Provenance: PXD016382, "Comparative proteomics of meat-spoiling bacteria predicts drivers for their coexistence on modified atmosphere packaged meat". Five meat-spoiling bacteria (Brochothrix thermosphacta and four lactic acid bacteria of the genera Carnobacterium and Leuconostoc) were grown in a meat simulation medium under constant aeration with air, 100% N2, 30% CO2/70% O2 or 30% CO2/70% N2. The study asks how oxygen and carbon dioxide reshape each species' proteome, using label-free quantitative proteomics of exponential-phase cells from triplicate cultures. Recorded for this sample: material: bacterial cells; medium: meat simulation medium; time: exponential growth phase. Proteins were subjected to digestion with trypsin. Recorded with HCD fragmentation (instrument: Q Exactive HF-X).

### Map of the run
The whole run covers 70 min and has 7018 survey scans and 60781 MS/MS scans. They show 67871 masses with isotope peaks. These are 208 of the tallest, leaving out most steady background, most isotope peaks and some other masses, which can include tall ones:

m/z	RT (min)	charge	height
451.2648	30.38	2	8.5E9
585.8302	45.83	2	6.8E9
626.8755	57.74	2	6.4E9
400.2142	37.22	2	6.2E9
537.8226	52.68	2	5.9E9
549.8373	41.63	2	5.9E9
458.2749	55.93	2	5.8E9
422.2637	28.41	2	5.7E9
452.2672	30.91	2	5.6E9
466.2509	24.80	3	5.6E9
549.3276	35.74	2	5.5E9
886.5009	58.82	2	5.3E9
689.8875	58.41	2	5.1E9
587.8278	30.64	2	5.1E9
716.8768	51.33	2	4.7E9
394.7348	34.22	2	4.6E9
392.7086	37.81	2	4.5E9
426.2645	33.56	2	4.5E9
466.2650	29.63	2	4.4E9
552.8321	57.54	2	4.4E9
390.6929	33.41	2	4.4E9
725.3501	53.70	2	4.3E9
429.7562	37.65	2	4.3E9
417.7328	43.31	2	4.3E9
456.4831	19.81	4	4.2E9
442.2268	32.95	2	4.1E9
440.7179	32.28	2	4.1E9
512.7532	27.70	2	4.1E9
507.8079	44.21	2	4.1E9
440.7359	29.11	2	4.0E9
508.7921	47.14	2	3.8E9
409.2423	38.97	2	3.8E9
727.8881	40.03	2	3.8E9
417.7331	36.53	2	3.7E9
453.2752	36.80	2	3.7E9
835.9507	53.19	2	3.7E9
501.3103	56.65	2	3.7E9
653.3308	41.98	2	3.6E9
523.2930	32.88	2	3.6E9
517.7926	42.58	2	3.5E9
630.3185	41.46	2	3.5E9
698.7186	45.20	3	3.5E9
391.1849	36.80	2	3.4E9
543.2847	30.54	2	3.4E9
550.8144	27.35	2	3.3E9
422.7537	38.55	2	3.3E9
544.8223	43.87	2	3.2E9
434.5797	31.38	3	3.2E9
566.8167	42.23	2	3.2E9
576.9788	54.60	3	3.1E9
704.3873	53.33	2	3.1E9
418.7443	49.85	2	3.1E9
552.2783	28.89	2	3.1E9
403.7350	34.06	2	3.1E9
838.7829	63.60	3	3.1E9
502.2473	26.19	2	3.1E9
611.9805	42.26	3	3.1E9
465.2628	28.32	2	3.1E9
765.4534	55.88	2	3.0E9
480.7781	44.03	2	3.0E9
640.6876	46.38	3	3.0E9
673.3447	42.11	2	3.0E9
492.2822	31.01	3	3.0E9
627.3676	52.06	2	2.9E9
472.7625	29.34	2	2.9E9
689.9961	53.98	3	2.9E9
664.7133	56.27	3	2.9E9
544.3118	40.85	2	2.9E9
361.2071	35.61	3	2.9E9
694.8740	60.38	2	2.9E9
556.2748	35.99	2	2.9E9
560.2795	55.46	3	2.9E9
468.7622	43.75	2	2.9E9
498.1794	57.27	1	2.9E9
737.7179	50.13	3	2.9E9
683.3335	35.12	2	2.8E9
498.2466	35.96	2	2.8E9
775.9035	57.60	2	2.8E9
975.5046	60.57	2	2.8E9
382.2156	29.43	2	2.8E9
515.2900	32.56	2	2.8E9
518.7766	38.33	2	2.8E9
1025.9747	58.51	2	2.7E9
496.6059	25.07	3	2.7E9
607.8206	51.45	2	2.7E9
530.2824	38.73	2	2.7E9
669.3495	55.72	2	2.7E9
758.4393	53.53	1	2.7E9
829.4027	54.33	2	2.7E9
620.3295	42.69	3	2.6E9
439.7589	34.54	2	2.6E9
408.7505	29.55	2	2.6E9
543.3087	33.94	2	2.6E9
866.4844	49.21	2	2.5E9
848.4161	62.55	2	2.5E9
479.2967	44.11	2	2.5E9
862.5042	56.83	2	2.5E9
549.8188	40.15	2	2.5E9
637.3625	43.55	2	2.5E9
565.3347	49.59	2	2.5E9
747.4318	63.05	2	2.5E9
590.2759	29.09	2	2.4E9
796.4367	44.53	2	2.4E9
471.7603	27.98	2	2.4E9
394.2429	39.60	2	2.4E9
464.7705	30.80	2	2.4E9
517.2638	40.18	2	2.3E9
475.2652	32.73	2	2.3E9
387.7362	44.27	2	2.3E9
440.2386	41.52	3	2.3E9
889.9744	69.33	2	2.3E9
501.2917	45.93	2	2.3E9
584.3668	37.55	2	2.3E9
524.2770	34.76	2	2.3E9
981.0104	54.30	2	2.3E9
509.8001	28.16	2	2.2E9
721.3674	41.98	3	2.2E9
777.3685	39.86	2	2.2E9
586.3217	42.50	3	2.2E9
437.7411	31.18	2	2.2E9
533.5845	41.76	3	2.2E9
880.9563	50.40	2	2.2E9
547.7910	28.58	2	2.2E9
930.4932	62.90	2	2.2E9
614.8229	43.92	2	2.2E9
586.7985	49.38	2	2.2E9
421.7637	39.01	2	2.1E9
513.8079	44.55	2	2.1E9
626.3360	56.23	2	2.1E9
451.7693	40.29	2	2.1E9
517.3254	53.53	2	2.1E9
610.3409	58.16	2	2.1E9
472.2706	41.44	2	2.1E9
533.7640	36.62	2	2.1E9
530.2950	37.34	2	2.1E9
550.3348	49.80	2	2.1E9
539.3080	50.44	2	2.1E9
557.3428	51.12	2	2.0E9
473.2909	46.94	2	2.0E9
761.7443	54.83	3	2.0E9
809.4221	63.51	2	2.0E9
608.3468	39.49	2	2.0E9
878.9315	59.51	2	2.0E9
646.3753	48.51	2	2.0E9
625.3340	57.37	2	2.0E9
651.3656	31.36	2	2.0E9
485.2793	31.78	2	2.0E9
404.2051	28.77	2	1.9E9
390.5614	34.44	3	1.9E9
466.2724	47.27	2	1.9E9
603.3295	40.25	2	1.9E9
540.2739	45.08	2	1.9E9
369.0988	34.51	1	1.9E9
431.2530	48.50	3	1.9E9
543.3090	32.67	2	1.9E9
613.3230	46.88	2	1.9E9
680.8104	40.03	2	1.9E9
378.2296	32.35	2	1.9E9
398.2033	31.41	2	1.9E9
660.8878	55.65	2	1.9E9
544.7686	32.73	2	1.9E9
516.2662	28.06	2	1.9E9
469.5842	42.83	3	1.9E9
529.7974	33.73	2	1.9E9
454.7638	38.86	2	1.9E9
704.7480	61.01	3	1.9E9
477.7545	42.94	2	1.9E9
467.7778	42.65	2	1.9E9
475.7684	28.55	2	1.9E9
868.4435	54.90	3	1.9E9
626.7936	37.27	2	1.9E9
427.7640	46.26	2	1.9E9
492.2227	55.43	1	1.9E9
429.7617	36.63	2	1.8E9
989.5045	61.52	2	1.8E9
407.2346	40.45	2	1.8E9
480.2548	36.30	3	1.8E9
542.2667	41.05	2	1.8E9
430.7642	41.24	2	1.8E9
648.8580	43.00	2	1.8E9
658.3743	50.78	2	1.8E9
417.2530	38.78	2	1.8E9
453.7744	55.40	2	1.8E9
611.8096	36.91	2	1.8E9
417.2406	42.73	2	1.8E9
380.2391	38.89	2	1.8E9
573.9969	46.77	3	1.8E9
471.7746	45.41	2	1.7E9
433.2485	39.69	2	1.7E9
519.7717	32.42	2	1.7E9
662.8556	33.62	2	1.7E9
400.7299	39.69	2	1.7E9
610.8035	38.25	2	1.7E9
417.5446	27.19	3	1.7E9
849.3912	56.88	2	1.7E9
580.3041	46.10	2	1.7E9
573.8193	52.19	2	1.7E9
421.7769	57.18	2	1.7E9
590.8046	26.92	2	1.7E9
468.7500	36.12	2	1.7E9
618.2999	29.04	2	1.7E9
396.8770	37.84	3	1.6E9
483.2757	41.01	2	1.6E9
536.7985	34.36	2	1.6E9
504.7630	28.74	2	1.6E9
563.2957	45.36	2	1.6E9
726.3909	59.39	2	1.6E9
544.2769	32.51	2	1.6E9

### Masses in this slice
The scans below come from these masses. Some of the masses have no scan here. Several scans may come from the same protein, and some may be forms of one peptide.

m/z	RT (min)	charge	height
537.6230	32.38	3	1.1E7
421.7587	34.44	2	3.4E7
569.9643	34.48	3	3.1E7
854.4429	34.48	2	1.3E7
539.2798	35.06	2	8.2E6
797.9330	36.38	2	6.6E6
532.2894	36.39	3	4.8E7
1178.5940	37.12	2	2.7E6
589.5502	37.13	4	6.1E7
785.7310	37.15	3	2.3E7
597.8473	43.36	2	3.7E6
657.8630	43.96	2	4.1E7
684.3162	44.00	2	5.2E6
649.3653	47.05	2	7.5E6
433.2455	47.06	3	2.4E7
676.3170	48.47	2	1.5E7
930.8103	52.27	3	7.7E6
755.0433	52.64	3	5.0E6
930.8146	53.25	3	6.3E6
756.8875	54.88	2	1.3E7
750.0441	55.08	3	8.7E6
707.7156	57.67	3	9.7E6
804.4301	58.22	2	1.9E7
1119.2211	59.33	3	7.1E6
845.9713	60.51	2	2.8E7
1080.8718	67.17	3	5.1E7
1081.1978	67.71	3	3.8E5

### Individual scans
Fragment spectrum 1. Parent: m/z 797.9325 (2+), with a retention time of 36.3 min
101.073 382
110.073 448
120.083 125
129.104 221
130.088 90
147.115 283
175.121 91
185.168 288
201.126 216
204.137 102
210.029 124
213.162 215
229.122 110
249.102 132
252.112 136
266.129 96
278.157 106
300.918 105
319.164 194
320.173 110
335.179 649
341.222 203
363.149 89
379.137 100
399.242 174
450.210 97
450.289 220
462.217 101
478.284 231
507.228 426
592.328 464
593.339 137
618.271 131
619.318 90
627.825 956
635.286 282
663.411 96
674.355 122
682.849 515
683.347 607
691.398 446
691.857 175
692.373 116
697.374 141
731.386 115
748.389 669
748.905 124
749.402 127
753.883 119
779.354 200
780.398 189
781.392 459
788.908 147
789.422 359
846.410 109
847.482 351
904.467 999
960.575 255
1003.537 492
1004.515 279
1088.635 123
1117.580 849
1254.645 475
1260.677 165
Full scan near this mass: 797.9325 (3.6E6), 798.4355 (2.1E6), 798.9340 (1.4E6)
Fragment annotation: imm(Q) = 101.073, imm(H) = 110.073, y1-18 = 129.104, y1-17 = 130.088, y1 = 147.115, a2 = 185.168, b2 = 213.162, int. HN = 252.112, int. QH = 266.129, y2 = 278.157, y3 = 335.179, b3 = 341.222, y4 = 450.210, a4 = 450.289, b4 = 478.284, y5 = 507.228, b5 = 592.328, y12(2+) = 627.825, y6 = 635.286, y13-18(2+) = 682.849, y13-17(2+) = 683.347, b6 = 691.398, y13(2+) = 691.857, b7-17 = 731.386, precursor-17(2+) = 789.422, b8 = 847.482, y9 = 904.467, b9 = 960.575, y10 = 1003.537, b10 = 1088.635, y11 = 1117.580, y12 = 1254.645, b12 = 1260.677
Plausible peptides:
1) VLQHNVGVIQGDGMK [99%]

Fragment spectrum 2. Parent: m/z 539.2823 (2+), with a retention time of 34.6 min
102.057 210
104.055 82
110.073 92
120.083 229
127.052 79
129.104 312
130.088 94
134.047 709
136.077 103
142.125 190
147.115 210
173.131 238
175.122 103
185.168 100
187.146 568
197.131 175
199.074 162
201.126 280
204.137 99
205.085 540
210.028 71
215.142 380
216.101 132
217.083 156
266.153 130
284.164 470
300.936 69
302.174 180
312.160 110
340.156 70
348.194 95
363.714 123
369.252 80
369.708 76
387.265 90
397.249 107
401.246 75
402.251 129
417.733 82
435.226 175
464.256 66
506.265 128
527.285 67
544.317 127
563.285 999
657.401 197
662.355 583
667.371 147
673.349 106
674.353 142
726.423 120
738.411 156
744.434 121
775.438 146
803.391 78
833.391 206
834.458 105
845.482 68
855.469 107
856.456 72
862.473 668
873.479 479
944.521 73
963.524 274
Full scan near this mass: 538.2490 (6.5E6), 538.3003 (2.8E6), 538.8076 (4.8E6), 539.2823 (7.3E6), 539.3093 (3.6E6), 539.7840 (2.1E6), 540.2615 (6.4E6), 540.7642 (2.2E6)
Fragment annotation: imm(E) = 102.057, y1 = 134.047, y2 = 205.085, b7-18(2+) = 363.714, b5-17 = 527.285, b5 = 544.317, b6 = 657.401, b7-18 = 726.423, b7 = 744.434, a8 = 845.482, b8-18 = 855.469, b8-17 = 856.456, b8 = 873.479, b9 = 944.521
Plausible peptides:
1) KSLTNLSEAD [99%]
Looks chimeric with: ITSLVGASGSGK [z=2] - y1 = 147.115, y2 = 204.137, b2 = 215.142, b3 = 302.174, y4 = 348.194, y5 = 435.226, y6 = 506.265, y7 = 563.285, y8 = 662.355, y9 = 775.438, y10 = 862.473, y11 = 963.524

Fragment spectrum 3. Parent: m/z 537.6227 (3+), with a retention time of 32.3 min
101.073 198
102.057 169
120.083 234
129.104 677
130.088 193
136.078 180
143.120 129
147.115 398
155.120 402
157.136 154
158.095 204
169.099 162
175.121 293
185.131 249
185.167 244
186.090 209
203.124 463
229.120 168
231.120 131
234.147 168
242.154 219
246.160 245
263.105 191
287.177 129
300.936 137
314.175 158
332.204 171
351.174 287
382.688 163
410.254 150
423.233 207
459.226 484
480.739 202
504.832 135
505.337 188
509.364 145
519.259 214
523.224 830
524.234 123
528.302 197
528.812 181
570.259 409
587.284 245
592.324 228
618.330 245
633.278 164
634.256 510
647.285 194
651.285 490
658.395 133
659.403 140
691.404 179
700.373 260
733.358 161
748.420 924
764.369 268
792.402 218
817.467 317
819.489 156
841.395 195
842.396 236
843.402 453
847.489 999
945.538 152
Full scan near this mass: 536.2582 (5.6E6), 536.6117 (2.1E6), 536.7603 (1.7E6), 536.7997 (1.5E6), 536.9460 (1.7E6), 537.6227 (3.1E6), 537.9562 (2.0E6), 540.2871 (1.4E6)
Relative to scan 1, the neutral mass is about 16.00 Da heavier. Recurring here: scan 1's b5, b6, b8 and y1. Shifted by that mass: that scan's y3 to 351.174, y5 to 523.224, y6 to 651.285.
Fragment annotation: imm(Q) = 101.073, y1-18 = 129.104, y1-17 = 130.088, y1 = 147.115, a2 = 185.167, y3-64 = 287.177, y3 = 351.174, y7(2+) = 382.688, y5-64 = 459.226, y5 = 523.224, y6-64 = 587.284, b5 = 592.324, y6-18 = 633.278, y6-17 = 634.256, y6 = 651.285, b6 = 691.404, y7-64 = 700.373, b7 = 748.420, y7 = 764.369, a8 = 819.489, b8 = 847.489
Plausible peptides:
1) VLQHNVGVIQGDGM[+15.9949]K [99%]

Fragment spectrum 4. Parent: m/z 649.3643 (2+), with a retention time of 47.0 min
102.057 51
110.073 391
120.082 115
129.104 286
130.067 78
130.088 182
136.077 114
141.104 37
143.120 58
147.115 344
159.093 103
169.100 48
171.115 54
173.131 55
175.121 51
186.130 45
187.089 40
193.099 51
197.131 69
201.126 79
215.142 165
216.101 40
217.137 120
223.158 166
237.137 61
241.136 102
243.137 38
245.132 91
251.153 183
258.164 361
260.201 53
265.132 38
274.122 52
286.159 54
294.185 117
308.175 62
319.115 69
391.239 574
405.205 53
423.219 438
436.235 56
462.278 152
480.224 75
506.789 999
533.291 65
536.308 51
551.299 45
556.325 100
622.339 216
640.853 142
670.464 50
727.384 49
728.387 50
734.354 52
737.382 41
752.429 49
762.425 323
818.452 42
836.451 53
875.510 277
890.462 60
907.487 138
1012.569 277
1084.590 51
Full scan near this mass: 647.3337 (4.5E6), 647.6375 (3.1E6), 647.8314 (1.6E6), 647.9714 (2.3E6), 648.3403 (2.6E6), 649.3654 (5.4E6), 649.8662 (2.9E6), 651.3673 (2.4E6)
Fragment annotation: imm(H) = 110.073, imm(F) = 120.082, y1-18 = 129.104, y1-17 = 130.088, int. AP-28 = 141.104, int. VA-28 = 143.120, y1 = 147.115, imm(W) = 159.093, int. AP = 169.100, int. VA = 171.115, int. PF-28 = 217.137, int. HI-28 = 223.158, int. VH = 237.137, int. PF = 245.132, int. HI = 251.153, a2 = 258.164, b2 = 286.159, y2 = 294.185, y3 = 391.239, b3-18 = 405.205, b3 = 423.219, y4 = 462.278, y9(2+) = 506.789, b4 = 536.308, y10(2+) = 556.325, precursor-17(2+) = 640.853, b6 = 737.382, y7 = 762.425, b7 = 836.451, y8 = 875.510, b8-17 = 890.462, b8 = 907.487, y9 = 1012.569
Plausible peptides:
1) WVHINSVAPFK [99%]

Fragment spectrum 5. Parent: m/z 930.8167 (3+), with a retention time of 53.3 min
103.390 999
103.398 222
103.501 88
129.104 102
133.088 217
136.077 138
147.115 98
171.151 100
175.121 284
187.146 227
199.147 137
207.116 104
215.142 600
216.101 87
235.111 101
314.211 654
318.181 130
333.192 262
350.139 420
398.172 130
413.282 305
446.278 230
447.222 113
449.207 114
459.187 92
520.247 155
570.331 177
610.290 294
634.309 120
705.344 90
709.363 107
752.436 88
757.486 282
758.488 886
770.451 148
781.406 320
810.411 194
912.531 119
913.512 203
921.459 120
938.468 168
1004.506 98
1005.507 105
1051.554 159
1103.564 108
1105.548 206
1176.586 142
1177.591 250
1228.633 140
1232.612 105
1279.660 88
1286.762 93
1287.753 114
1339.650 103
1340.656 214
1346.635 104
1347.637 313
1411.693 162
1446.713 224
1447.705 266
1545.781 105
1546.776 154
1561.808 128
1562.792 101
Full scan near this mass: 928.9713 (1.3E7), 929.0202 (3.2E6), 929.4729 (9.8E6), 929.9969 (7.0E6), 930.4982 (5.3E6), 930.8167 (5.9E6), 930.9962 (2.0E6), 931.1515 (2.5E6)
Fragment annotation: y1-18 = 129.104, imm(Y) = 136.077, y1 = 147.115, int. IVT = 314.211, y3 = 318.181, int. NEPG = 398.172, int. IVTV = 413.282, y4 = 447.222, int. SQNE = 459.187, b5 = 570.331, y5 = 610.290, y6 = 709.363, b7-18 = 752.436, b7 = 770.451, y14(2+) = 781.406, y7 = 810.411, y8 = 938.468, y9 = 1051.554, b11 = 1228.633, y11 = 1279.660, y14 = 1561.808
Plausible peptides:
1) DKNIVTVSQNEPGQDLLQTVYENGK with an M+1 precursor [99%]

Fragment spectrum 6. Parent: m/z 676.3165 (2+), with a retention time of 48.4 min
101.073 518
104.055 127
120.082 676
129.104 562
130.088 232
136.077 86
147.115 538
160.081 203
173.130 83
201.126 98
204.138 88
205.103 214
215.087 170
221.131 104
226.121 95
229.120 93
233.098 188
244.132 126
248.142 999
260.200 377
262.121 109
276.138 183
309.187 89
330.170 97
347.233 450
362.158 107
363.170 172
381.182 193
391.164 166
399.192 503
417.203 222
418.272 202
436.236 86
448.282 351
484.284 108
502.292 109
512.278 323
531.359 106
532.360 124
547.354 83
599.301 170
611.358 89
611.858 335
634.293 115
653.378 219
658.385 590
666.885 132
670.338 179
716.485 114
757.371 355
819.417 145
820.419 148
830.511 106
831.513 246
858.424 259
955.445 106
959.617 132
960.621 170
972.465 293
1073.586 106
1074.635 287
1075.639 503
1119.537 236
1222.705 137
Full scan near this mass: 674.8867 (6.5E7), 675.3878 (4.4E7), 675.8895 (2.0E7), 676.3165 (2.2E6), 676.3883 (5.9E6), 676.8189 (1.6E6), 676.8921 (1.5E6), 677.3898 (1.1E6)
Fragment annotation: imm(M) = 104.055, imm(F) = 120.082, imm(Y) = 136.077, a2 = 205.103, b2-18 = 215.087, b2 = 233.098, b3-18 = 362.158, int. TFN = 363.170, y3 = 436.236, y4 = 599.301, y5 = 670.338, y6 = 757.371, y7 = 858.424, y8-17 = 955.445, y8 = 972.465, y9 = 1119.537
Plausible peptides:
1) MTFNTSAYFNR [99%]

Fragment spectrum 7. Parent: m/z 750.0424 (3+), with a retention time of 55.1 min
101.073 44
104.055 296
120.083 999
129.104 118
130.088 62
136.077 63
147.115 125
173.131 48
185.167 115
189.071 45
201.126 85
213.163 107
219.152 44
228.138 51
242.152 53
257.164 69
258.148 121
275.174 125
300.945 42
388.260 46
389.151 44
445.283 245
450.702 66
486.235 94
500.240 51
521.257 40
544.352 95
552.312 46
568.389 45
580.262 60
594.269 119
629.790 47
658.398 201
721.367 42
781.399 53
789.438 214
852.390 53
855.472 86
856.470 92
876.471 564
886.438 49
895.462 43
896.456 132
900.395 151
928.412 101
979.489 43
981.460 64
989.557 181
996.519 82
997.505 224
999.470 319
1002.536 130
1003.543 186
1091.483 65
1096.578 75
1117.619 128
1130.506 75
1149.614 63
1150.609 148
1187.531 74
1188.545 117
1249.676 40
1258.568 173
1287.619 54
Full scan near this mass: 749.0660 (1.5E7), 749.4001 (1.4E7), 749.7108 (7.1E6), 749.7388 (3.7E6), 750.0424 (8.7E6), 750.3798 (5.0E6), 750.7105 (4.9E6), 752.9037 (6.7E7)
Fragment annotation: imm(Q) = 101.073, imm(M) = 104.055, imm(F) = 120.083, y1-18 = 129.104, y1-17 = 130.088, y1 = 147.115, int. LS-28 = 173.131, int. MG = 189.071, int. LS = 201.126, int. IN = 228.138, int. IQ = 242.152, y2-18 = 257.164, y2-17 = 258.148, y2 = 275.174, y3 = 388.260, y4 = 445.283, b8(2+) = 450.702, b9(2+) = 500.240, y5 = 544.352, b11(2+) = 594.269, b12(2+) = 629.790, y6 = 658.398, y7 = 789.438, b16(2+) = 852.390, y8 = 876.471, b8 = 900.395, b9-18 = 981.460, y9 = 989.557, b9 = 999.470, y11 = 1117.619, b10 = 1130.506, b11 = 1187.531, b12 = 1258.568
Plausible peptides:
1) FGINHTDDVMGALSMNVGIQK with an M+1 precursor [99%]

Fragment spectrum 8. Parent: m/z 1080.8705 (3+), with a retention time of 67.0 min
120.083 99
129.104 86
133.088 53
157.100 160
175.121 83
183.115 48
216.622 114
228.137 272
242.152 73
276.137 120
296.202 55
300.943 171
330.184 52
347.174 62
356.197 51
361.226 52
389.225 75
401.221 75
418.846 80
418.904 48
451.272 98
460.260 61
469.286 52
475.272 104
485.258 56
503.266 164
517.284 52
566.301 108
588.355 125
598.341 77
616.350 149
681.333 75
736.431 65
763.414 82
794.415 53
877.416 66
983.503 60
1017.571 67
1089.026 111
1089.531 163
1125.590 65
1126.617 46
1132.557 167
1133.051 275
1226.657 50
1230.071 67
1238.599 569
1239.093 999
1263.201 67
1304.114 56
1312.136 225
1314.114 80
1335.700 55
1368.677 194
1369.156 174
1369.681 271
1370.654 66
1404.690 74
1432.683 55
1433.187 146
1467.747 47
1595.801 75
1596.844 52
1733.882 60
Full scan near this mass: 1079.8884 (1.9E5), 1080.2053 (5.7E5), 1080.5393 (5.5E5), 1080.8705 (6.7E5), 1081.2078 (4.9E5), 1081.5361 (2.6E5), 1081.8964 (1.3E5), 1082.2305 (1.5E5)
Fragment annotation: imm(F) = 120.083, a2 = 129.104, b2 = 157.100, y1 = 175.121, b3 = 228.137, int. GAL = 242.152, int. AFG = 276.137, int. AFGA = 347.174, int. FGAL = 389.225, y3 = 451.272, a6 = 475.272, b6-18 = 485.258, b6 = 503.266, y4 = 566.301, a7 = 588.355, b7-18 = 598.341, b7 = 616.350, y5 = 681.333, b8 = 763.414, y6 = 794.415, b17-18(2+) = 877.416, y16(2+) = 983.503, y18(2+) = 1089.531, y9 = 1125.590, y19(2+) = 1133.051, y21-18(2+) = 1230.071, y21(2+) = 1239.093, y22-17(2+) = 1304.114, y23(2+) = 1369.156, y11 = 1369.681, y24(2+) = 1404.690, y25(2+) = 1433.187, y14 = 1733.882
Plausible peptides:
1) GVAFGALFPDSPDTMHQVN[+0.9840]EFALLDDLYR with an M+1 precursor [50%]
2) GVAFGALFPDSPDTMHQVNEFALLDDLYR with an M+2 precursor [25%]
3) GVAFGALFPDSPDTMHQ[+0.9840]VNEFALLDDLYR with an M+1 precursor [15%]

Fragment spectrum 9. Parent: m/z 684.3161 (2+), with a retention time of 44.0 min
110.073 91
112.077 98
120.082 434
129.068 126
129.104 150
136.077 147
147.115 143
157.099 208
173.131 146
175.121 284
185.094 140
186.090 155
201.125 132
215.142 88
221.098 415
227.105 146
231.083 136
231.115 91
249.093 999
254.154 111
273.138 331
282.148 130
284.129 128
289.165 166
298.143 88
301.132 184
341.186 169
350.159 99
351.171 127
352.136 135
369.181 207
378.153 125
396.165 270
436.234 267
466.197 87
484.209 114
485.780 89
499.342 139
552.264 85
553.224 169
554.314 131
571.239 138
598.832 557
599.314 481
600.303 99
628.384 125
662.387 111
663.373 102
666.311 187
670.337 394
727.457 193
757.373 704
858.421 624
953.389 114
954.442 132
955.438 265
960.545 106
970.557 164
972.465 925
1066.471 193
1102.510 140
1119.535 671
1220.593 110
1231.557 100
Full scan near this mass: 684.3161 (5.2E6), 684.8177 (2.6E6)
Compared with scan 6, this peptide measures about 16.00 Da heavier. Shared peaks include scan 6's y3, y5, y6, y7, y8 and y9. Shifted by that mass: scan 6's b2 to 249.093.
Fragment annotation: imm(F) = 120.082, imm(Y) = 136.077, y1 = 175.121, b2-64 = 185.094, a2 = 221.098, b2-18 = 231.083, b2 = 249.093, y2 = 289.165, b3-18 = 378.153, b3 = 396.165, y3 = 436.234, y5 = 670.337, y6 = 757.373, y7 = 858.421, y8-17 = 955.438, y8 = 972.465, y9-17 = 1102.510, y9 = 1119.535, y10 = 1220.593
Plausible peptides:
1) M[+15.9949]TFNTSAYFNR [99%]

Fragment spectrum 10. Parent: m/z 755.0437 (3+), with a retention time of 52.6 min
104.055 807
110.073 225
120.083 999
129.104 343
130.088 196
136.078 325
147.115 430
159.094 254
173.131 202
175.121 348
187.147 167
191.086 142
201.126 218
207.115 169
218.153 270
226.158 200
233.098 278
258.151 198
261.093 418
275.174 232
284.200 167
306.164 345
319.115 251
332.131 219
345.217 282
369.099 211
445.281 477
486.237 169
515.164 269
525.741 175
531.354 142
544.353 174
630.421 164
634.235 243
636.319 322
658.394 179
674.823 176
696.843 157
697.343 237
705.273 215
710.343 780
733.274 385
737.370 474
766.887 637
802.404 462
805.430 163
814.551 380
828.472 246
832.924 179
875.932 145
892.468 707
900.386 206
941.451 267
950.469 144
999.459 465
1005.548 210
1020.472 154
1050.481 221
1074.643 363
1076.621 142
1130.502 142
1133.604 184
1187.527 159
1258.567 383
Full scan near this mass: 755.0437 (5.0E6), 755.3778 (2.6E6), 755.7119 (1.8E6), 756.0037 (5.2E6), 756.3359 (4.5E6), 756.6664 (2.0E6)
Fragment annotation: imm(M) = 104.055, imm(H) = 110.073, imm(F) = 120.083, y1-18 = 129.104, y1-17 = 130.088, y1 = 147.115, y2-17 = 258.151, y2 = 275.174, y4 = 445.281, y5 = 544.353, y6 = 658.394, y7 = 805.430, y8 = 892.468, b8 = 900.386, b9 = 999.459, y9 = 1005.548, b20-17(2+) = 1050.481, b10 = 1130.502, y11 = 1133.604, b11 = 1187.527, b12 = 1258.567
Plausible peptides:
1) FGINHTDDVMGALSM[+15.9949]NVGIQK [99%]

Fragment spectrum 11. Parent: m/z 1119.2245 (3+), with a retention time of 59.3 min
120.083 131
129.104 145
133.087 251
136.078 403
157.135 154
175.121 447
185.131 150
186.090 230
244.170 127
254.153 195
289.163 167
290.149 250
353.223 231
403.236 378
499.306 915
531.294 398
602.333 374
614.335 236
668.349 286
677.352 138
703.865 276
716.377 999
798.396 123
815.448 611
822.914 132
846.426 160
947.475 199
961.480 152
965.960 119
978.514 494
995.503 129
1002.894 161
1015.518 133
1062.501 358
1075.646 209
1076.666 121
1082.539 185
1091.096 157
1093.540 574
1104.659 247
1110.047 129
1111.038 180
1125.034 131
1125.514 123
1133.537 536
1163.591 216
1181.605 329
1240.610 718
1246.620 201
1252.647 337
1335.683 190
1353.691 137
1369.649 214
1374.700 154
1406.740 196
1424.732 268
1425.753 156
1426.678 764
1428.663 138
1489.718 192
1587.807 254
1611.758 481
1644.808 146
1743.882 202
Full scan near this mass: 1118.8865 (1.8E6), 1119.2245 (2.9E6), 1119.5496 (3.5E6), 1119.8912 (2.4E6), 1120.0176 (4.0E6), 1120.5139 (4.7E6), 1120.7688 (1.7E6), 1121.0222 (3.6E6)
Fragment annotation: imm(F) = 120.083, imm(Y) = 136.078, a2 = 157.135, y1 = 175.121, b2 = 185.131, int. GQ = 186.090, a3 = 244.170, b3-18 = 254.153, y2 = 290.149, b4-18 = 353.223, y3 = 403.236, y4 = 531.294, y5 = 602.333, b13-18(2+) = 668.349, b13(2+) = 677.352, b14-18(2+) = 703.865, y6 = 716.377, y7 = 815.448, b16(2+) = 822.914, y8-17 = 961.480, y17(2+) = 965.960, y8 = 978.514, b9 = 995.503, b10 = 1082.539, y9 = 1093.540, b11-18 = 1163.591, b11 = 1181.605, y10 = 1240.610, b12 = 1252.647, b13-18 = 1335.683, b13 = 1353.691, y11 = 1369.649, b14 = 1424.732, y12 = 1426.678, b15 = 1587.807, y14 = 1611.758, b16 = 1644.808, b17 = 1743.882
Plausible peptides:
1) ALSVWATEHSVATAYGVGQGEFDYVNAQLDR with an M+1 precursor [99%]

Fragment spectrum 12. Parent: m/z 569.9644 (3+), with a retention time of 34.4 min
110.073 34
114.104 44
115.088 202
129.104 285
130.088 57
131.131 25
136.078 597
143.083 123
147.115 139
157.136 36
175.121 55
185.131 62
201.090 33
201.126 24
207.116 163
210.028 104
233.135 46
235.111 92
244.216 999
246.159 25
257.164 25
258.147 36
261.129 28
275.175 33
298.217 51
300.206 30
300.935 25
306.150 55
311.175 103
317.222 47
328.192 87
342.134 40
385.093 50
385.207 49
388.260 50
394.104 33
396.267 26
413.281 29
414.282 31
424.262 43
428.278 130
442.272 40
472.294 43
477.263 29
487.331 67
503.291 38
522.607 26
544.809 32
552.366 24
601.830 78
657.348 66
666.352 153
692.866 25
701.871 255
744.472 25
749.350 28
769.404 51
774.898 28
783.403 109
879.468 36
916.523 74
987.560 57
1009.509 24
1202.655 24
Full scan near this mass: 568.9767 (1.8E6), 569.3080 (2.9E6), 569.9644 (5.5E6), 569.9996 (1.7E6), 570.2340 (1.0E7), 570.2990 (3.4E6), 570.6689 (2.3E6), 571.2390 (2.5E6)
Fragment annotation: a2 = 115.088, y1-18 = 129.104, y1-17 = 130.088, imm(Y) = 136.078, b2 = 143.083, y1 = 147.115, int. AE = 201.090, int. AY-28 = 207.116, int. AY = 235.111, y2-18 = 257.164, y2-17 = 258.147, y2 = 275.175, b3 = 306.150, y3 = 388.260, y4 = 503.291, y14(3+) = 522.607, y10(2+) = 544.809, y11(2+) = 601.830, y12-18(2+) = 657.348, y12(2+) = 666.352, y13-18(2+) = 692.866, y13(2+) = 701.871, y6 = 744.472, y14-17(2+) = 774.898, y14(2+) = 783.403, y8 = 916.523, y9 = 987.560, y11 = 1202.655
Plausible peptides:
1) AAYAENTAGDKIDIQK [99%]

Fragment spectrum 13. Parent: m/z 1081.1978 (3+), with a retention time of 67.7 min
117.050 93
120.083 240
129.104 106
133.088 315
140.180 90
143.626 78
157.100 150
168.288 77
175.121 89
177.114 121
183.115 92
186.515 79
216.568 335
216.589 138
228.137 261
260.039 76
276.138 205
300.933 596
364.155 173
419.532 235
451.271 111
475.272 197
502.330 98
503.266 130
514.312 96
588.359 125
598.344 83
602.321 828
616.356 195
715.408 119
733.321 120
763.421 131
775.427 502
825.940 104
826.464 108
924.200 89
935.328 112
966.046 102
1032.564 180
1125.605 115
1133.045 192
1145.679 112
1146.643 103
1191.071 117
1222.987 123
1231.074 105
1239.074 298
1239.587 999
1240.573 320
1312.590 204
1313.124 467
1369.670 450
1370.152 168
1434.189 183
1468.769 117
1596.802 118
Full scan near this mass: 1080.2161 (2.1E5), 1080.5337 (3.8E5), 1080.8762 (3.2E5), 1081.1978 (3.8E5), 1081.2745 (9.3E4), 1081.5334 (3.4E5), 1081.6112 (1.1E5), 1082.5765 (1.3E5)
Fragment annotation: imm(F) = 120.083, a2 = 129.104, b2 = 157.100, y1 = 175.121, b3 = 228.137, int. AFG = 276.138, y3 = 451.271, a6 = 475.272, b6 = 503.266, a7 = 588.359, b7-18 = 598.344, b7 = 616.356, b8 = 763.421, y9 = 1125.605, y19(2+) = 1133.045, y21(2+) = 1239.074, y22(2+) = 1312.590, y11 = 1369.670, y12 = 1468.769, y13 = 1596.802
Plausible peptides:
1) GVAFGALFPDSPDTMHQVN[+0.9840]EFALLDDLYR with an M+2 precursor [80%]
2) none of these [20%]

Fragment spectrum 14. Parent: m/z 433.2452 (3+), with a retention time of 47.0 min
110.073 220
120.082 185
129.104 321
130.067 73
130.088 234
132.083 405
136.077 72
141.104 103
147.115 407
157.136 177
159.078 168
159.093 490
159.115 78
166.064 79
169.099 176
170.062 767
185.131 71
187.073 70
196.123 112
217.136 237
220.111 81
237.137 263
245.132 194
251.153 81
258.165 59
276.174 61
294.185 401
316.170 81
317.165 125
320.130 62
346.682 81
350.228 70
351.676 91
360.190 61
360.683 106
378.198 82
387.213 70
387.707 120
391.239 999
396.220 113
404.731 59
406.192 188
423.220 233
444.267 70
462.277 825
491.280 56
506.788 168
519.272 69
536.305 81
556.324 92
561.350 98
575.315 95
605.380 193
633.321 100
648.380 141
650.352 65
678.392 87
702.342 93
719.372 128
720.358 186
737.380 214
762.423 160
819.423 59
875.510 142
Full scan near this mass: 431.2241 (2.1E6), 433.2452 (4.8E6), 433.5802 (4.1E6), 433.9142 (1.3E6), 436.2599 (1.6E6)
Same neutral mass as scan 4, in a different charge state and at about the same time. Shared peaks include scan 4's y1, y2, y3, y4, y7, y8, y9(2+) and y10(2+).
Fragment annotation: imm(H) = 110.073, imm(F) = 120.082, y1-18 = 129.104, y1-17 = 130.088, int. AP-28 = 141.104, y1 = 147.115, imm(W) = 159.093, int. AP = 169.099, y3(2+) = 196.123, int. PF-28 = 217.136, int. VH = 237.137, int. PF = 245.132, int. HI = 251.153, a2 = 258.165, y2-18 = 276.174, y2 = 294.185, int. APF = 316.170, b5-17(2+) = 317.165, b6-18(2+) = 360.190, b6-17(2+) = 360.683, y3 = 391.239, b3 = 423.220, y4-18 = 444.267, y4 = 462.277, y9(2+) = 506.788, b4 = 536.305, y10(2+) = 556.324, y5 = 561.350, b5-17 = 633.321, y6 = 648.380, b5 = 650.352, b6-18 = 719.372, b6-17 = 720.358, b6 = 737.380, y7 = 762.423, b7-17 = 819.423, y8 = 875.510
Plausible peptides:
1) WVHINSVAPFK [99%]

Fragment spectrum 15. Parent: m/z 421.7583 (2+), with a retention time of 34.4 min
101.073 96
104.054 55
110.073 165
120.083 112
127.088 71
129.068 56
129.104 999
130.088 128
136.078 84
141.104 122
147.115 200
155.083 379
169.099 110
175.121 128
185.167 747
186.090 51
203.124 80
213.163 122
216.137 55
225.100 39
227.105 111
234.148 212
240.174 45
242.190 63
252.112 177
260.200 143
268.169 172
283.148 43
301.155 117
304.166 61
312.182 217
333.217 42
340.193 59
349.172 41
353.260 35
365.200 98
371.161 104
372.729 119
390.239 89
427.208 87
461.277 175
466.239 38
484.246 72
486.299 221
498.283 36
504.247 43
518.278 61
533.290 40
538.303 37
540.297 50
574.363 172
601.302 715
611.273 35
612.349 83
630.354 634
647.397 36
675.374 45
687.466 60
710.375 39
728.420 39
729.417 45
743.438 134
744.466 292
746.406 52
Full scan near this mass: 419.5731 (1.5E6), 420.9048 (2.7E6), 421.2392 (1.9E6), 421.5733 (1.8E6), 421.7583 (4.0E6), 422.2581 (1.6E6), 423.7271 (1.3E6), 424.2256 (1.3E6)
Fragment annotation: y1-18 = 129.104, y1-17 = 130.088, y1 = 147.115, a2 = 185.167, b2 = 213.163, a3 = 242.190, y2 = 260.200, int. PEI = 340.193, int. GSPE = 371.161, y4 = 486.299, y6-18 = 612.349, y6 = 630.354, y7 = 743.438
Plausible peptides:
1) VIGSPEIK [80%]
2) none of these [20%]
Looks chimeric with: GGHIPAPIHSFK [z=3] - b3 = 252.112, b4 = 365.200, y4 = 518.278, b6 = 533.290, y6 = 728.420

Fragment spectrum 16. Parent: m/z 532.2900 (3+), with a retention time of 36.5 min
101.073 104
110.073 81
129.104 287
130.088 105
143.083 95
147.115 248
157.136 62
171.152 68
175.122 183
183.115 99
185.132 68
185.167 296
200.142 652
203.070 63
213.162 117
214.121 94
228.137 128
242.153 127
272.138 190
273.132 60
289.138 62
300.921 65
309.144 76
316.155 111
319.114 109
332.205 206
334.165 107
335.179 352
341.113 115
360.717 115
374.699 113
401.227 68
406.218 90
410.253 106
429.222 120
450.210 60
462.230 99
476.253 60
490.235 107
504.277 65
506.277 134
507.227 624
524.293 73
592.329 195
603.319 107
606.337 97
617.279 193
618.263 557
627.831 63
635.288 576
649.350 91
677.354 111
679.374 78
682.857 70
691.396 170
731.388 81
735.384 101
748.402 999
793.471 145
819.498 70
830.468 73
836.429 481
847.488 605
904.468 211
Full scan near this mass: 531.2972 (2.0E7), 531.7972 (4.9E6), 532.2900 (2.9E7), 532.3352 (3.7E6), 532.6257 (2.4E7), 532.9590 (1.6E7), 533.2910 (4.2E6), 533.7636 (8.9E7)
Same neutral mass as scan 1, at another charge and at about the same time. Recurring here: that scan's b8, y1, y3, y4, y5, y6, y9 and y12(2+).
Fragment annotation: imm(Q) = 101.073, imm(H) = 110.073, y1-18 = 129.104, y1-17 = 130.088, y1 = 147.115, a2 = 185.167, b2 = 213.162, int. NV = 214.121, int. LQ = 242.153, y6-18(2+) = 309.144, y3 = 335.179, y4 = 450.210, y5 = 507.227, b5 = 592.329, y6-18 = 617.279, y6-17 = 618.263, y12(2+) = 627.831, y6 = 635.288, y13-18(2+) = 682.857, b6 = 691.396, b7-17 = 731.388, y14(2+) = 748.402, a8 = 819.498, b8-17 = 830.468, b8 = 847.488, y9 = 904.468
Plausible peptides:
1) VLQHNVGVIQGDGMK [99%]

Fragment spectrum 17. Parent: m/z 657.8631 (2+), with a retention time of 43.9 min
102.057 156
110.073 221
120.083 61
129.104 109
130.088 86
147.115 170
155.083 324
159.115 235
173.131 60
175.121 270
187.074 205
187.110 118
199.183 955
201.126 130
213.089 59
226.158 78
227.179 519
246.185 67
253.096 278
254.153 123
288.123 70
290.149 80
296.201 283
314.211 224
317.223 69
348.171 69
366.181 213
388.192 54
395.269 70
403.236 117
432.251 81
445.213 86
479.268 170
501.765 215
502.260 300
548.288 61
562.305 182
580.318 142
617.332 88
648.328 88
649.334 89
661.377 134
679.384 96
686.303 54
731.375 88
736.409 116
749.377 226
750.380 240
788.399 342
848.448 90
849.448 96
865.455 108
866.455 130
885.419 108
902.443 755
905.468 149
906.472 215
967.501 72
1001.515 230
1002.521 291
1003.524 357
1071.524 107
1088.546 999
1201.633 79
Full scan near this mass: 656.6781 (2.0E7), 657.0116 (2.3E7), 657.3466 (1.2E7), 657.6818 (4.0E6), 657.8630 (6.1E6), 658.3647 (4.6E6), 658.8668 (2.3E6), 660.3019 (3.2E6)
Fragment annotation: int. SV-28 = 159.115, int. LS-28 = 173.131, y1 = 175.121, int. SV = 187.110, a2 = 199.183, int. LS = 201.126, b2 = 227.179, y2 = 290.149, b3-18 = 296.201, b3 = 314.211, b4-18 = 395.269, y3 = 403.236, y5 = 617.332, y6 = 731.375, y7 = 788.399, y8-17 = 885.419, y8 = 902.443, y9 = 1001.515, y10-17 = 1071.524, y10 = 1088.546, y11 = 1201.633
Plausible peptides:
1) ILSVNGNDVIDR [99%]
Looks chimeric with: HDIITVGETPGVTTDDAVK [z=3] - y1 = 147.115, y2 = 246.185, b2 = 253.096, y3 = 317.223, b3 = 366.181, y4 = 432.251, b4 = 479.268, b5 = 580.318, y6 = 648.328, b6 = 679.384, b7 = 736.409, y7 = 749.377, y8 = 848.448, b8 = 865.455, y9 = 905.468, y10 = 1002.521

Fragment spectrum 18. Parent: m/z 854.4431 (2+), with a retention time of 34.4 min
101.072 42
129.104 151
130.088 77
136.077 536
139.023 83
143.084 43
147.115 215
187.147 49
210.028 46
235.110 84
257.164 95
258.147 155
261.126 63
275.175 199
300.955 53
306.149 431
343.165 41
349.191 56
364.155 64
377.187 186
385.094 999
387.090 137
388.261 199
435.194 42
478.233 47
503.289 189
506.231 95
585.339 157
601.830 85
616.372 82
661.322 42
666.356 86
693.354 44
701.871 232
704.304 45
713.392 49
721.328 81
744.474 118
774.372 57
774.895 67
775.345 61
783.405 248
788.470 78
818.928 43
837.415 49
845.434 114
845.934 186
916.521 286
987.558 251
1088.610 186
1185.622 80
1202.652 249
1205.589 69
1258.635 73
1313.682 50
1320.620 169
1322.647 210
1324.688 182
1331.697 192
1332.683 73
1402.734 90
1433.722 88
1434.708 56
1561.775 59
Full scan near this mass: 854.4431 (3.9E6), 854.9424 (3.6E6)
Same neutral mass as scan 12, at another charge and at about the same time. Shared peaks include scan 12's y6, y8, y9, y11, y11(2+), y12(2+), y13(2+) and y14(2+).
Fragment annotation: imm(Q) = 101.072, y1-18 = 129.104, y1-17 = 130.088, imm(Y) = 136.077, b2 = 143.084, y1 = 147.115, int. AY = 235.110, y2-18 = 257.164, y2-17 = 258.147, y2 = 275.175, b3 = 306.149, a4 = 349.191, int. YAE = 364.155, b4 = 377.187, y3 = 388.261, int. AYAE = 435.194, a5 = 478.233, y4 = 503.289, b5 = 506.231, y11(2+) = 601.830, y5 = 616.372, y12(2+) = 666.356, y13-17(2+) = 693.354, y13(2+) = 701.871, b7-17 = 704.304, b7 = 721.328, y6 = 744.474, y14-17(2+) = 774.895, y14(2+) = 783.405, y15(2+) = 818.928, precursor-18(2+) = 845.434, precursor-17(2+) = 845.934, y8 = 916.521, y9 = 987.558, y10 = 1088.610, y11-17 = 1185.622, y11 = 1202.652, b12 = 1205.589, y12-18 = 1313.682, b13 = 1320.620, y12 = 1331.697, y13 = 1402.734, b14 = 1433.722, b15 = 1561.775
Plausible peptides:
1) AAYAENTAGDKIDIQK [99%]

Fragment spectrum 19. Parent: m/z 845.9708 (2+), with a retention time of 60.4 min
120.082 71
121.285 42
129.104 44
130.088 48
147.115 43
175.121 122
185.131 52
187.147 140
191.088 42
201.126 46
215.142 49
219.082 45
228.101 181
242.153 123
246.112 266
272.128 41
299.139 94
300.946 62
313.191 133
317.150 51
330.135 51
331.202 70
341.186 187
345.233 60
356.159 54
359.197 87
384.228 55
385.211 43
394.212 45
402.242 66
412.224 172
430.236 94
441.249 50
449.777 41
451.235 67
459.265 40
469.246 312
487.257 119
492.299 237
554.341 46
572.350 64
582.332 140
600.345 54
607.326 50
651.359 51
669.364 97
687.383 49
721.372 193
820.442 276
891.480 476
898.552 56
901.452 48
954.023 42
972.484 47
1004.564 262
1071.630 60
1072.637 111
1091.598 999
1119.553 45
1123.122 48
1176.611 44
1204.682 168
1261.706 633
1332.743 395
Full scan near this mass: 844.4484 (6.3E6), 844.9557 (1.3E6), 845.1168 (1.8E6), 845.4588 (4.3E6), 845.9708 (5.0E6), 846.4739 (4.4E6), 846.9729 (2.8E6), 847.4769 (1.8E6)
Fragment annotation: imm(F) = 120.082, y1 = 175.121, int. IA = 185.131, int. TI-28 = 187.147, int. IS = 201.126, int. TI = 215.142, b3-18 = 228.101, int. IAG = 242.153, b3 = 246.112, a4 = 331.202, b4-18 = 341.186, y3 = 345.233, b4 = 359.197, a5 = 402.242, b5-18 = 412.224, b5 = 430.236, a6 = 459.265, b6-18 = 469.246, b6 = 487.257, y4 = 492.299, a7 = 572.350, b7-18 = 582.332, b7 = 600.345, y5 = 607.326, b8-18 = 669.364, y6 = 721.372, y7 = 820.442, y8 = 891.480, y9 = 1004.564, y10 = 1091.598, y11 = 1204.682, y12 = 1261.706, y13 = 1332.743
Plausible peptides:
1) SGTIAGISLAVNDFGLR [99%]

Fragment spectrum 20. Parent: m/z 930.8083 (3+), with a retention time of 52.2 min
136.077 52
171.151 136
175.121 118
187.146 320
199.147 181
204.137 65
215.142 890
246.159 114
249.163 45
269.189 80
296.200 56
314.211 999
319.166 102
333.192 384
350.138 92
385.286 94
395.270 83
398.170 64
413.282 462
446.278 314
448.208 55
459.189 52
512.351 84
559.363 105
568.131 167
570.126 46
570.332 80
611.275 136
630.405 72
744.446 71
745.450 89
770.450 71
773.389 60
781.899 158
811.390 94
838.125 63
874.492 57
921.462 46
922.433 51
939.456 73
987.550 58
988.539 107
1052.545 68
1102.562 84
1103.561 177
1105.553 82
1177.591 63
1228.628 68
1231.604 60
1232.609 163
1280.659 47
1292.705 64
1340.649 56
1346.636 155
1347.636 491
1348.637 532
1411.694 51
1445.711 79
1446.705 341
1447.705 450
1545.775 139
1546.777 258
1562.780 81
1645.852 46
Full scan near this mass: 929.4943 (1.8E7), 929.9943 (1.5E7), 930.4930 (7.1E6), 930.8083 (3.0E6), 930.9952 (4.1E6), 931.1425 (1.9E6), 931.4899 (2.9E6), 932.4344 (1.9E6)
Fragment annotation: imm(Y) = 136.077, y2 = 204.137, y3 = 319.166, y4 = 448.208, b5 = 570.332, y5 = 611.275, b7 = 770.450, y14-17(2+) = 773.389, y14(2+) = 781.899, y7 = 811.390, y8-17 = 922.433, y8 = 939.456, y9 = 1052.545, b11 = 1228.628, y11 = 1280.659, y14-17 = 1545.775, y14-17 iso1 = 1546.777, y14 = 1562.780
Plausible peptides:
1) DKNIVTVSQNEPGQDLLQTVYEN[+0.9840]GK [90%]

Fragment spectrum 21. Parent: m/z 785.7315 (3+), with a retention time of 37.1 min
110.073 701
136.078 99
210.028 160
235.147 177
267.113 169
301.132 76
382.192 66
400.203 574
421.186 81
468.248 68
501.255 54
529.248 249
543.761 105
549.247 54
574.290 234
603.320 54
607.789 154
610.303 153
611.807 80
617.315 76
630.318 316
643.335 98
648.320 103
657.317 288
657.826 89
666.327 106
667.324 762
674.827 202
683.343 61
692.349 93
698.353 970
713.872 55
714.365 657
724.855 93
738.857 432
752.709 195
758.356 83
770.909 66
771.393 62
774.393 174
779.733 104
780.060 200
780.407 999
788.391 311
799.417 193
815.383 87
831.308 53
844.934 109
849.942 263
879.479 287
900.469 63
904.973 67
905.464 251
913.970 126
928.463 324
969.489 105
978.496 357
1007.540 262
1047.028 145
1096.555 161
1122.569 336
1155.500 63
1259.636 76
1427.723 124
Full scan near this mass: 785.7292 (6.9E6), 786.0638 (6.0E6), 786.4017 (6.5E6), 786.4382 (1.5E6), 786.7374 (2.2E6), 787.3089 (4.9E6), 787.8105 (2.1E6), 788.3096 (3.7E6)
Fragment annotation: imm(H) = 110.073, imm(Y) = 136.078, a2 = 235.147, int. HE = 267.113, int. YH = 301.132, b3-18 = 382.192, b3 = 400.203, int. PAHD = 421.186, a4 = 501.255, b4 = 529.248, int. PAHDQ = 549.247, y6 = 610.303, b11(2+) = 617.315, y12(2+) = 630.318, int. PAHDQV = 648.320, y7 = 667.324, b12(2+) = 674.827, y20(3+) = 698.353, y14(2+) = 714.365, b13(2+) = 738.857, y21(3+) = 752.709, b6 = 758.356, y15(2+) = 770.909, precursor-18(3+) = 779.733, precursor-17(3+) = 780.060, y8 = 780.407, b14(2+) = 788.391, y16(2+) = 799.417, b7 = 815.383, b15(2+) = 844.934, y17(2+) = 849.942, y9 = 879.479, a8 = 900.469, y18-18(2+) = 904.973, y18-17(2+) = 905.464, y18(2+) = 913.970, b8 = 928.463, y19-18(2+) = 969.489, y19(2+) = 978.496, y10 = 1007.540, y20(2+) = 1047.028, b10 = 1096.555, y11 = 1122.569, y12 = 1259.636, y14 = 1427.723
Plausible peptides:
1) VYHEQTGLPAHDQVIGGGTYGR [99%]

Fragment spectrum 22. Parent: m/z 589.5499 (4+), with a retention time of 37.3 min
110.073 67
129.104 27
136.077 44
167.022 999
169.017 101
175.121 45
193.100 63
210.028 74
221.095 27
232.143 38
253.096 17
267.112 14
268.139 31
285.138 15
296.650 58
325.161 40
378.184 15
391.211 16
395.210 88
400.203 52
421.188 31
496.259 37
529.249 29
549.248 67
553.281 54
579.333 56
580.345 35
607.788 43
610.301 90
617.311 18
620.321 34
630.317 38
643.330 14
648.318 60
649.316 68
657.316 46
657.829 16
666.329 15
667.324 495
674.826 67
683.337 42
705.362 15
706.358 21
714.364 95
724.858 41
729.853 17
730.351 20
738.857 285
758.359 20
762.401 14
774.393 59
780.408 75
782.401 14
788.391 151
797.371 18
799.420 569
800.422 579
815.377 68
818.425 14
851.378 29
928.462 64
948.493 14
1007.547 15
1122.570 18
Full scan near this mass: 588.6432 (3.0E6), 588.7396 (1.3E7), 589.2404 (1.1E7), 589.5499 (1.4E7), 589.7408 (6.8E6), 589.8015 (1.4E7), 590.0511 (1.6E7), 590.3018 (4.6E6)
Same neutral mass as scan 21, in a different charge state and at about the same time. The peaks in common include scan 21's y6, y7, y8, y10, y11, y12(2+), y14(2+) and y16(2+).
Fragment annotation: imm(H) = 110.073, imm(Y) = 136.077, y1 = 175.121, int. YG-28 = 193.100, int. YG = 221.095, y2 = 232.143, int. HD = 253.096, int. HE = 267.112, y5-18(2+) = 268.139, y6-18(2+) = 296.650, y7-18(2+) = 325.161, y3-17 = 378.184, y3 = 395.210, b3 = 400.203, int. PAHD = 421.188, y4 = 496.259, b4 = 529.249, int. PAHDQ = 549.248, y5 = 553.281, y6 = 610.301, b11(2+) = 617.311, y12(2+) = 630.317, int. PAHDQV = 648.318, y7-18 = 649.316, y13-17(2+) = 657.316, y7 = 667.324, b12(2+) = 674.826, y14-18(2+) = 705.362, y14(2+) = 714.364, b13-18(2+) = 729.853, b13-17(2+) = 730.351, b13(2+) = 738.857, b6 = 758.359, y8-18 = 762.401, y8 = 780.408, b14(2+) = 788.391, b7-18 = 797.371, y16(2+) = 799.420, b7 = 815.377, b8 = 928.462, y10 = 1007.547, y11 = 1122.570
Plausible peptides:
1) VYHEQTGLPAHDQVIGGGTYGR [99%]

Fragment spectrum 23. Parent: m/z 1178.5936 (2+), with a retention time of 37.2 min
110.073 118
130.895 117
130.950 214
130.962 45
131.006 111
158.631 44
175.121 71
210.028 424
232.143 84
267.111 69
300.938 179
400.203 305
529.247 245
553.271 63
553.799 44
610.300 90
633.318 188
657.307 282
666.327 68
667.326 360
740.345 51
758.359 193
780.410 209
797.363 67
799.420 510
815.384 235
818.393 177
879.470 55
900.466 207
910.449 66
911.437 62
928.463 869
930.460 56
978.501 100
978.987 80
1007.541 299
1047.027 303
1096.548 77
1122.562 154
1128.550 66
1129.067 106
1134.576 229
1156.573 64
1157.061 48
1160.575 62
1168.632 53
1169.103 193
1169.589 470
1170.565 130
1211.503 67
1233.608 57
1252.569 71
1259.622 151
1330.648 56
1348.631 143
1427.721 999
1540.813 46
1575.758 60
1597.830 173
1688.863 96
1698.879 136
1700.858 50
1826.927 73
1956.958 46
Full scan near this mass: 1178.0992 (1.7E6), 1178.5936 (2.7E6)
Fragment annotation: imm(H) = 110.073, y1 = 175.121, y2 = 232.143, int. HE = 267.111, b3 = 400.203, b4 = 529.247, y5 = 553.271, y6 = 610.300, b5 = 657.307, y7 = 667.326, b6-18 = 740.345, b6 = 758.359, y8 = 780.410, b7-18 = 797.363, y16(2+) = 799.420, b7 = 815.384, y9 = 879.470, a8 = 900.466, b8-18 = 910.449, b8-17 = 911.437, b8 = 928.463, b18(2+) = 930.460, y19(2+) = 978.501, y10 = 1007.541, y20(2+) = 1047.027, b10 = 1096.548, y11 = 1122.562, y21(2+) = 1128.550, precursor-18(2+) = 1169.103, precursor-17(2+) = 1169.589, b11 = 1233.608, y12 = 1259.622, y13 = 1330.648, b12 = 1348.631, y14 = 1427.721, y15 = 1540.813, b14 = 1575.758, y16 = 1597.830, b15 = 1688.863, y17 = 1698.879, y18 = 1826.927
Plausible peptides:
1) VYHEQTGLPAHDQVIGGGTYGR with an M+1 precursor [99%]

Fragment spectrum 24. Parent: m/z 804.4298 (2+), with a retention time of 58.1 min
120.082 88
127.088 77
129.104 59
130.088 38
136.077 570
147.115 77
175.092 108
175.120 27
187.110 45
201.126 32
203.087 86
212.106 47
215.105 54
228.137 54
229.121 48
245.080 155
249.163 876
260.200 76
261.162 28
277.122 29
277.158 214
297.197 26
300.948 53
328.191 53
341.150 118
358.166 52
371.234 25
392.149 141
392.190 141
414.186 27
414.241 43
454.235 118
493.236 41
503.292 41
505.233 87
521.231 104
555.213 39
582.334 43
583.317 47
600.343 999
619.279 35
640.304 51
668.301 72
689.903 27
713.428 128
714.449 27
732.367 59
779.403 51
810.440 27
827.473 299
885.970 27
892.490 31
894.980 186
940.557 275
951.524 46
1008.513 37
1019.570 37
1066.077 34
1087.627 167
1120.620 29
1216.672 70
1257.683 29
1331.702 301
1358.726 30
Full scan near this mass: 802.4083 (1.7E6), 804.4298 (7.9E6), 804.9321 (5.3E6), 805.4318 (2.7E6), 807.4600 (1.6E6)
Fragment annotation: imm(F) = 120.082, y1-18 = 129.104, y1-17 = 130.088, imm(Y) = 136.077, y1 = 147.115, int. ID-28 = 201.126, int. PN = 212.106, int. IN = 228.137, int. ID = 229.121, int. DE = 245.080, a2 = 249.163, y2 = 260.200, int. FI = 261.162, int. EF = 277.122, b2 = 277.158, int. PNE = 341.150, int. IDE = 358.166, y3-18 = 371.234, int. DEF = 392.149, b3 = 392.190, y7(2+) = 414.241, int. IPNE = 454.235, a4 = 493.236, y4 = 503.292, int. IDEF = 505.233, b4 = 521.231, y5-18 = 582.334, y5-17 = 583.317, y5 = 600.343, a5 = 640.304, b5 = 668.301, y6 = 713.428, y7-17 = 810.440, y7 = 827.473, y8 = 940.557, b8 = 1008.513, y9 = 1087.627, y10 = 1216.672, y11 = 1331.702
Plausible peptides:
1) YIDEFINIPNELK [99%]

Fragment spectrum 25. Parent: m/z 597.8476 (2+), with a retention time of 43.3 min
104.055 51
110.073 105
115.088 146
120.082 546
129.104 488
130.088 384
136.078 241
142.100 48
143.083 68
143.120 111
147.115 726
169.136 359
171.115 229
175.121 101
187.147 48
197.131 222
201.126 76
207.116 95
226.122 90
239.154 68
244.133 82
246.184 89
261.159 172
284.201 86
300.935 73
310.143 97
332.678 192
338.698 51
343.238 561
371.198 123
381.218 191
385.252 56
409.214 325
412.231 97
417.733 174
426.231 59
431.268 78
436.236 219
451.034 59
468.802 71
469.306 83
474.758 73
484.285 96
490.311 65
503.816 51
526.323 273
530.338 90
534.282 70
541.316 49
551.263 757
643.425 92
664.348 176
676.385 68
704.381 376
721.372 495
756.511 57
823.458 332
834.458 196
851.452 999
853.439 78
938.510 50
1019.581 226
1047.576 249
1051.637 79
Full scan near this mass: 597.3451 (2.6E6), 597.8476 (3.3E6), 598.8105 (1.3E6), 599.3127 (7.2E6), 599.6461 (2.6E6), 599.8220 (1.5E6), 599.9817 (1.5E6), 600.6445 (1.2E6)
Fragment annotation: imm(F) = 120.082, y1-18 = 129.104, y1-17 = 130.088, imm(Y) = 136.078, int. LG-28 = 143.120, y1 = 147.115, int. PV-28 = 169.136, int. LG = 171.115, int. PV = 197.131, b2-17 = 239.154, y2 = 246.184, y3 = 343.238, b7(2+) = 426.231, b8(2+) = 474.758, y4 = 490.311, b5 = 541.316, a6 = 676.385, b6 = 704.381, a7 = 823.458, b7 = 851.452, y8 = 938.510, a9 = 1019.581, b9 = 1047.576
Plausible peptides:
1) VRDLGYFPVK with an M+1 precursor [99%]

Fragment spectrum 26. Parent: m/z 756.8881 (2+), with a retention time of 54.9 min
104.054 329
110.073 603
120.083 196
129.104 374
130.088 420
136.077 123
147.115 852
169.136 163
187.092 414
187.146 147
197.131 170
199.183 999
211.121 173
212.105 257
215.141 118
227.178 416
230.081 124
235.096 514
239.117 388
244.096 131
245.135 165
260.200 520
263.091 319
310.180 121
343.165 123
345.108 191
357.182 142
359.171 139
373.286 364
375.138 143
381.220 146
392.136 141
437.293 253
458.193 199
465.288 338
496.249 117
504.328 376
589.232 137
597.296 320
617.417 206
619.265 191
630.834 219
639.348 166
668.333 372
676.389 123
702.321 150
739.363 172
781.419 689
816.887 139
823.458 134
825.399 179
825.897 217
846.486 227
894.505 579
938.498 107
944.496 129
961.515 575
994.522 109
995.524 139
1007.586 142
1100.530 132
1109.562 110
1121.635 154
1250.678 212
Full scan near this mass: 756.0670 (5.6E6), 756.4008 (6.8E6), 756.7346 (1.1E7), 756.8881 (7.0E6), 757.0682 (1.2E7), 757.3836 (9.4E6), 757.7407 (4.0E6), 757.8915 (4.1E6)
Fragment annotation: imm(M) = 104.054, y1-18 = 129.104, y1-17 = 130.088, imm(Y) = 136.077, y1 = 147.115, a2 = 235.096, b2 = 263.091, y2 = 310.180, int. ENL = 357.182, int. MEN = 375.138, y3 = 381.220, b3 = 392.136, y4 = 496.249, y5 = 597.296, b5 = 619.265, y6 = 668.333, y7 = 781.419, y8 = 894.505, y9 = 1007.586, y10 = 1121.635, y11 = 1250.678
Plausible peptides:
1) MMENLILATDAYK [99%]

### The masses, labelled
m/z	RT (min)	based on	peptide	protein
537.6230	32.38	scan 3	VLQHNVGVIQGDGM[+15.9949]K	Nicotinamide phosphoribosyltransferase (A0ABS7V2I6)
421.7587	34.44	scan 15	VIGSPEIK (uncertain)	Nicotinamide phosphoribosyltransferase (A0ABS7V2I6), if the peptide is right
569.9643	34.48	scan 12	AAYAENTAGDKIDIQK	Nicotinamide phosphoribosyltransferase (A0ABS7V2I6)
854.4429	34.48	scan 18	AAYAENTAGDKIDIQK	Nicotinamide phosphoribosyltransferase (A0ABS7V2I6)
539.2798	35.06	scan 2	KSLTNLSEAD	ClbS/DfsB family four-helix bundle protein (A0AB35FXP1)
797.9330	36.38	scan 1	VLQHNVGVIQGDGMK	Nicotinamide phosphoribosyltransferase (A0ABS7V2I6)
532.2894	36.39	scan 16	VLQHNVGVIQGDGMK	Nicotinamide phosphoribosyltransferase (A0ABS7V2I6)
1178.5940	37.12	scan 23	VYHEQTGLPAHDQVIGGGTYGR with an M+1 precursor	pepV
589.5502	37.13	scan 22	VYHEQTGLPAHDQVIGGGTYGR	pepV
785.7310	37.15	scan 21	VYHEQTGLPAHDQVIGGGTYGR	pepV
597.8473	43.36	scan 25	VRDLGYFPVK with an M+1 precursor	Nicotinamide phosphoribosyltransferase (A0ABS7V2I6)
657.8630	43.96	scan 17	ILSVNGNDVIDR	Nicotinamide phosphoribosyltransferase (A0ABS7V2I6)
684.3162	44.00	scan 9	M[+15.9949]TFNTSAYFNR	Nicotinamide phosphoribosyltransferase (A0ABS7V2I6)
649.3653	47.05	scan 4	WVHINSVAPFK	ClbS/DfsB family four-helix bundle protein (A0AB35FXP1)
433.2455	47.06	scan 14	WVHINSVAPFK	ClbS/DfsB family four-helix bundle protein (A0AB35FXP1)
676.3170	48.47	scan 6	MTFNTSAYFNR	Nicotinamide phosphoribosyltransferase (A0ABS7V2I6)
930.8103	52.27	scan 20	DKNIVTVSQNEPGQDLLQTVYEN[+0.9840]GK	Nicotinamide phosphoribosyltransferase (A0ABS7V2I6)
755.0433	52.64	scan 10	FGINHTDDVMGALSM[+15.9949]NVGIQK	pepV
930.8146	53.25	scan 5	DKNIVTVSQNEPGQDLLQTVYENGK with an M+1 precursor	Nicotinamide phosphoribosyltransferase (A0ABS7V2I6)
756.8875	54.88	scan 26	MMENLILATDAYK	Nicotinamide phosphoribosyltransferase (A0ABS7V2I6)
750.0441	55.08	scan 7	FGINHTDDVMGALSMNVGIQK with an M+1 precursor	pepV
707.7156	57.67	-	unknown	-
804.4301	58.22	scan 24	YIDEFINIPNELK	ClbS/DfsB family four-helix bundle protein (A0AB35FXP1)
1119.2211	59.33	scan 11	ALSVWATEHSVATAYGVGQGEFDYVNAQLDR with an M+1 precursor	Nicotinamide phosphoribosyltransferase (A0ABS7V2I6)
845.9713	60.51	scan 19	SGTIAGISLAVNDFGLR	Nicotinamide phosphoribosyltransferase (A0ABS7V2I6)
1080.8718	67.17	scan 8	GVAFGALFPDSPDTMHQVN[+0.9840]EFALLDDLYR with an M+1 precursor (uncertain)	pepV
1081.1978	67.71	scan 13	GVAFGALFPDSPDTMHQVN[+0.9840]EFALLDDLYR with an M+2 precursor (uncertain)	pepV, if the peptide is right

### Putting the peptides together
- Scans 1, 3, 5, 6, 9, 11, 12, 16, 17, 18, 19, 20, 25 and 26: 9 peptides of Nicotinamide phosphoribosyltransferase (KIJ07_04065, A0ABS7V2I6). These scans cover residues 1-13, 73-83, 89-98, 162-178, 219-249, 324-338, 383-398 and 419-455 of its 458 residues. Scan 15 may belong here too.
- Scans 2, 4, 14 and 24: 3 peptides of ClbS/DfsB family four-helix bundle protein (KII88_02030, A0AB35FXP1). These scans cover residues 21-33, 145-155 and 166-175 of its 175 residues.
- Scans 7, 8, 10, 21, 22 and 23: 3 peptides of Dipeptidase PepV (pepV, A0AB35G019). These scans cover residues 317-337, 401-422 and 427-455 of its 471 residues. Scan 13 may belong here too.